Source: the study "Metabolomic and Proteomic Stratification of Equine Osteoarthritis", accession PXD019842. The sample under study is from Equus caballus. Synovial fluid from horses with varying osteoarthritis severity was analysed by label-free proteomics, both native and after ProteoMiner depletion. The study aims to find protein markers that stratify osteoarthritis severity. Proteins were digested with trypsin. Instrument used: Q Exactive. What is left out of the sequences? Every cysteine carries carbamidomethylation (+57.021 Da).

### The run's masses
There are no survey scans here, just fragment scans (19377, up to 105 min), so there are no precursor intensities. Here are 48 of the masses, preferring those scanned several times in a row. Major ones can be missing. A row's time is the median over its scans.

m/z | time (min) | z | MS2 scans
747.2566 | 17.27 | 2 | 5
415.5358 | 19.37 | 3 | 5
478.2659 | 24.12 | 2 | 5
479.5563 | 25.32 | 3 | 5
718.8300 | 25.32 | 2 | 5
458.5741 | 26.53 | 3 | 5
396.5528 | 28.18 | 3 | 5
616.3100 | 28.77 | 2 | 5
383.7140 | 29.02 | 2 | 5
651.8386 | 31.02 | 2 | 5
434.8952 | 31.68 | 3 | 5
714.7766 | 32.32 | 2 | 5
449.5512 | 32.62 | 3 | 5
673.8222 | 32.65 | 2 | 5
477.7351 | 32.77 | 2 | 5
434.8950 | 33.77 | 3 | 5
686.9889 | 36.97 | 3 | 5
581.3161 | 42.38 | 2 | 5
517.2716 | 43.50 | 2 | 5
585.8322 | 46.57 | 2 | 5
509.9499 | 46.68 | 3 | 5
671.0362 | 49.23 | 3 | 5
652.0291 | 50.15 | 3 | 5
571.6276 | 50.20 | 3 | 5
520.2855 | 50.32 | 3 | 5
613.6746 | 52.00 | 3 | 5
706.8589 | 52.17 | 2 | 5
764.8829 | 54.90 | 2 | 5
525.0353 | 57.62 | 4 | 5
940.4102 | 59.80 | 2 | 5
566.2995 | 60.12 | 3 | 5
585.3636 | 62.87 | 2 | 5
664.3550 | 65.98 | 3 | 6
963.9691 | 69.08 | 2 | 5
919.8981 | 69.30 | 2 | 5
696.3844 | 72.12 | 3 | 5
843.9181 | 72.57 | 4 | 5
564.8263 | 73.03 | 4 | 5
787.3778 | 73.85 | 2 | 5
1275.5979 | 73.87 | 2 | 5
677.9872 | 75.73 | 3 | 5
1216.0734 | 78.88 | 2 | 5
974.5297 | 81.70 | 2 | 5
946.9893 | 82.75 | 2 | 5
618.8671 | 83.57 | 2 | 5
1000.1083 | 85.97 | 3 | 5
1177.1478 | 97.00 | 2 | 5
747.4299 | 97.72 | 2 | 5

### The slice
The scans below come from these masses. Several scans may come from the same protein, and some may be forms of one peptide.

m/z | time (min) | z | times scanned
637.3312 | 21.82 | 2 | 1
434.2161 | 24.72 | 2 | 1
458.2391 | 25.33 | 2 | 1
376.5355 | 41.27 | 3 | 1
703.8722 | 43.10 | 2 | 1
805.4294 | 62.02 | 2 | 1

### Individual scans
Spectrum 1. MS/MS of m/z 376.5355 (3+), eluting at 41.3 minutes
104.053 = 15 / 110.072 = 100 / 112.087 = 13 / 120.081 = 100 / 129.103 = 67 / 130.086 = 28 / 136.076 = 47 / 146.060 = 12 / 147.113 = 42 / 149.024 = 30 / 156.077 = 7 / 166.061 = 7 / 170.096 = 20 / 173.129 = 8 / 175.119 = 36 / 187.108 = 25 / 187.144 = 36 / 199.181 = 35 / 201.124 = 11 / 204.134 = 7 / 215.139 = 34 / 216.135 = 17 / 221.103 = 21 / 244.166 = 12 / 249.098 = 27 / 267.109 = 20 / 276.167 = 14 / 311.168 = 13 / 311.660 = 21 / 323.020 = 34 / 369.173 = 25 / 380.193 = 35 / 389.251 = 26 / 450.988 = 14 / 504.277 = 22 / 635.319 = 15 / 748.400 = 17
Potential peptides: {"LEHIMDLTR": 0.99}
Fragment assignments: 104.053 = imm. M; 110.072 = imm. H; 112.087 = imm. R-NH3; 175.119 = y1+; 215.139 = a2+; 276.167 = y2+; 380.193 = b3+; 389.251 = y3+; 504.277 = y4+; 635.319 = y5+; 748.400 = y6+

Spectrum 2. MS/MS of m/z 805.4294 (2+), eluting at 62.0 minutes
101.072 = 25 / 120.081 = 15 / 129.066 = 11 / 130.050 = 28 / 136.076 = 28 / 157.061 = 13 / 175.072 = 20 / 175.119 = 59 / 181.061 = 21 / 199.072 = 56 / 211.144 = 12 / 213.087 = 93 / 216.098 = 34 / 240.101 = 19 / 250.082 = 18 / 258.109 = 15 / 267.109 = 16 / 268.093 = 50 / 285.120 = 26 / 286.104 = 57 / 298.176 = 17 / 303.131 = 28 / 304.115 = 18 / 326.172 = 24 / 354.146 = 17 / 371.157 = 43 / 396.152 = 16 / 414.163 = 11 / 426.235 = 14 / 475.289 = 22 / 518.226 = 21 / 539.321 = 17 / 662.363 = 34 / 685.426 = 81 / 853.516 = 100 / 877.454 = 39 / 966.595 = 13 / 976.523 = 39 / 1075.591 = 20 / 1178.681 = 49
Potential peptides: {"(+42.01)-SSSQPDIPAPLTNLK": 0.99}
Fragment assignments: 101.072 = imm. Q; 130.050 = b1+; 199.072 = b2-H2O+; 285.120 = int(SSQ-H2O); 286.104 = b3-H2O+; 303.131 = int(SSQ); 304.115 = b3+; 326.172 = int(PDI); 414.163 = b4-H2O+; 426.235 = int(PLTN); 475.289 = y4+; 539.321 = int(PLTNL); 685.426 = y6+; 853.516 = y8+; 966.595 = y9+; 1178.681 = y11+

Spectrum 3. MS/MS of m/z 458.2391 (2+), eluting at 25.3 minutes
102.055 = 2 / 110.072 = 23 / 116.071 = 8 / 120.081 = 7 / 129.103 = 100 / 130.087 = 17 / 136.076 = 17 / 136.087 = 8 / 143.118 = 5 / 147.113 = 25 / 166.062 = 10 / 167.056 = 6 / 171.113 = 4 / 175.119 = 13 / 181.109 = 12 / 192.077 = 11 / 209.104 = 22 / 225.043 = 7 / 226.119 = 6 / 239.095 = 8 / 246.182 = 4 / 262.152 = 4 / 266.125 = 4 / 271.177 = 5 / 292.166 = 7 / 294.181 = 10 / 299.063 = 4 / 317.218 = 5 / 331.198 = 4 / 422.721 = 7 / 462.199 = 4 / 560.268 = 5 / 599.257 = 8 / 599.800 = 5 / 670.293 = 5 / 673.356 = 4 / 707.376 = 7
Potential peptides: {"AHGAFDAVK": 0.99}
Fragment assignments: 110.072 = imm. H; 120.081 = imm. F; 129.103 = y1-H2O+; 130.087 = y1-NH3+; 147.113 = y1+; 181.109 = a2+; 209.104 = b2+; 246.182 = y2+; 266.125 = b3+; 317.218 = y3+; 422.721 = y8++; 599.257 = b6+; 670.293 = b7+; 707.376 = y7+

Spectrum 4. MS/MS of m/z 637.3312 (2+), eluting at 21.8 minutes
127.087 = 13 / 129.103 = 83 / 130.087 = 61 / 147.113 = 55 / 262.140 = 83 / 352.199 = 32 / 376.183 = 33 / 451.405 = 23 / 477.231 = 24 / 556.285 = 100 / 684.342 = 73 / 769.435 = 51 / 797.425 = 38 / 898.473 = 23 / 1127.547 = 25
Potential peptides: {"QLQEDRKNDK": 0.80, "other": 0.20}
Fragment assignments: 129.103 = y1-H2O+; 130.087 = y1-NH3+; 147.113 = y1+; 262.140 = y2+; 352.199 = b3-H2O+; 376.183 = y3+; 898.473 = b7+; 1127.547 = b9+

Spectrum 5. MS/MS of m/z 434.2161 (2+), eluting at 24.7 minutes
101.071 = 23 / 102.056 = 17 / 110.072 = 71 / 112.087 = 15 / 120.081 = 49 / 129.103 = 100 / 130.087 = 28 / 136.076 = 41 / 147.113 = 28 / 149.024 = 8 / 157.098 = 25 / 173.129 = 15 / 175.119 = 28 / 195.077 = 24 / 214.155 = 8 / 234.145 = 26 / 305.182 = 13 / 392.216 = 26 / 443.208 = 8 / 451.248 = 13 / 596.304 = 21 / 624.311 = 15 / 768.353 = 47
Potential peptides: {"VGDGFSASK": 0.99}
Fragment assignments: 120.081 = imm. F; 129.103 = a2+; 130.087 = y1-NH3+; 147.113 = y1+; 157.098 = b2+; 234.145 = y2+; 305.182 = y3+; 392.216 = y4+; 596.304 = y6+; 768.353 = y8+

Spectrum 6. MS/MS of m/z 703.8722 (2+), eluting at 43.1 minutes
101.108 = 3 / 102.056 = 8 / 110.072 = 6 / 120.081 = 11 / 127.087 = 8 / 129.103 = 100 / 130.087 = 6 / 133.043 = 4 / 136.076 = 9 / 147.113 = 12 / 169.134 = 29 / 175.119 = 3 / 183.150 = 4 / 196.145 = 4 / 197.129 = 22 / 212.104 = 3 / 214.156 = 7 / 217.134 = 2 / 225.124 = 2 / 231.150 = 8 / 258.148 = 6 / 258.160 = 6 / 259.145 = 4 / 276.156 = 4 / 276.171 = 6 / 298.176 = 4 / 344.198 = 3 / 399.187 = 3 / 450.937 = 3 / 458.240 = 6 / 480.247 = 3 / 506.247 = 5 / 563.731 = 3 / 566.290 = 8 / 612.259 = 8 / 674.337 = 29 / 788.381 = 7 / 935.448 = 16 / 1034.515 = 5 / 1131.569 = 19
Potential peptides: {"KFPVFNPATEEK": 0.99}
Fragment assignments: 101.108 = a1+; 102.056 = imm. E; 120.081 = imm. F; 129.103 = y1-H2O+; 130.087 = y1-NH3+; 147.113 = y1+; 258.148 = y2-H2O+; 258.160 = b2-H2O+; 259.145 = b2-NH3+; 276.156 = y2+; 276.171 = b2+; 344.198 = int(FPV); 399.187 = int(PATE); 458.240 = int(PVFN); 506.247 = y4+; 674.337 = y6+; 788.381 = y7+; 935.448 = y8+; 1034.515 = y9+

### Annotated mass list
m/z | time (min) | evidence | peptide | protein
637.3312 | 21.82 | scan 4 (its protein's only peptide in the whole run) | QLQEDRKNDK (uncertain) | NSD1, if the peptide is right (rests on one peptide)
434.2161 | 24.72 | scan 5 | VGDGFSASK | GVIN1
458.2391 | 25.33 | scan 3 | AHGAFDAVK | MTHFD1
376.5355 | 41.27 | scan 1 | LEHIMDLTR | DYNC1H1
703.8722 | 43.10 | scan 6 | KFPVFNPATEEK | ALDH1A1
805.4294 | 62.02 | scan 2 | (+42.01)-SSSQPDIPAPLTNLK | a variant or close relative of ALDH1A1

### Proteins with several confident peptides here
- Scans 2 and 6: 2 peptides of Aldehyde dehydrogenase 1A1 (ALDH1A1, P15437) or of its close relatives.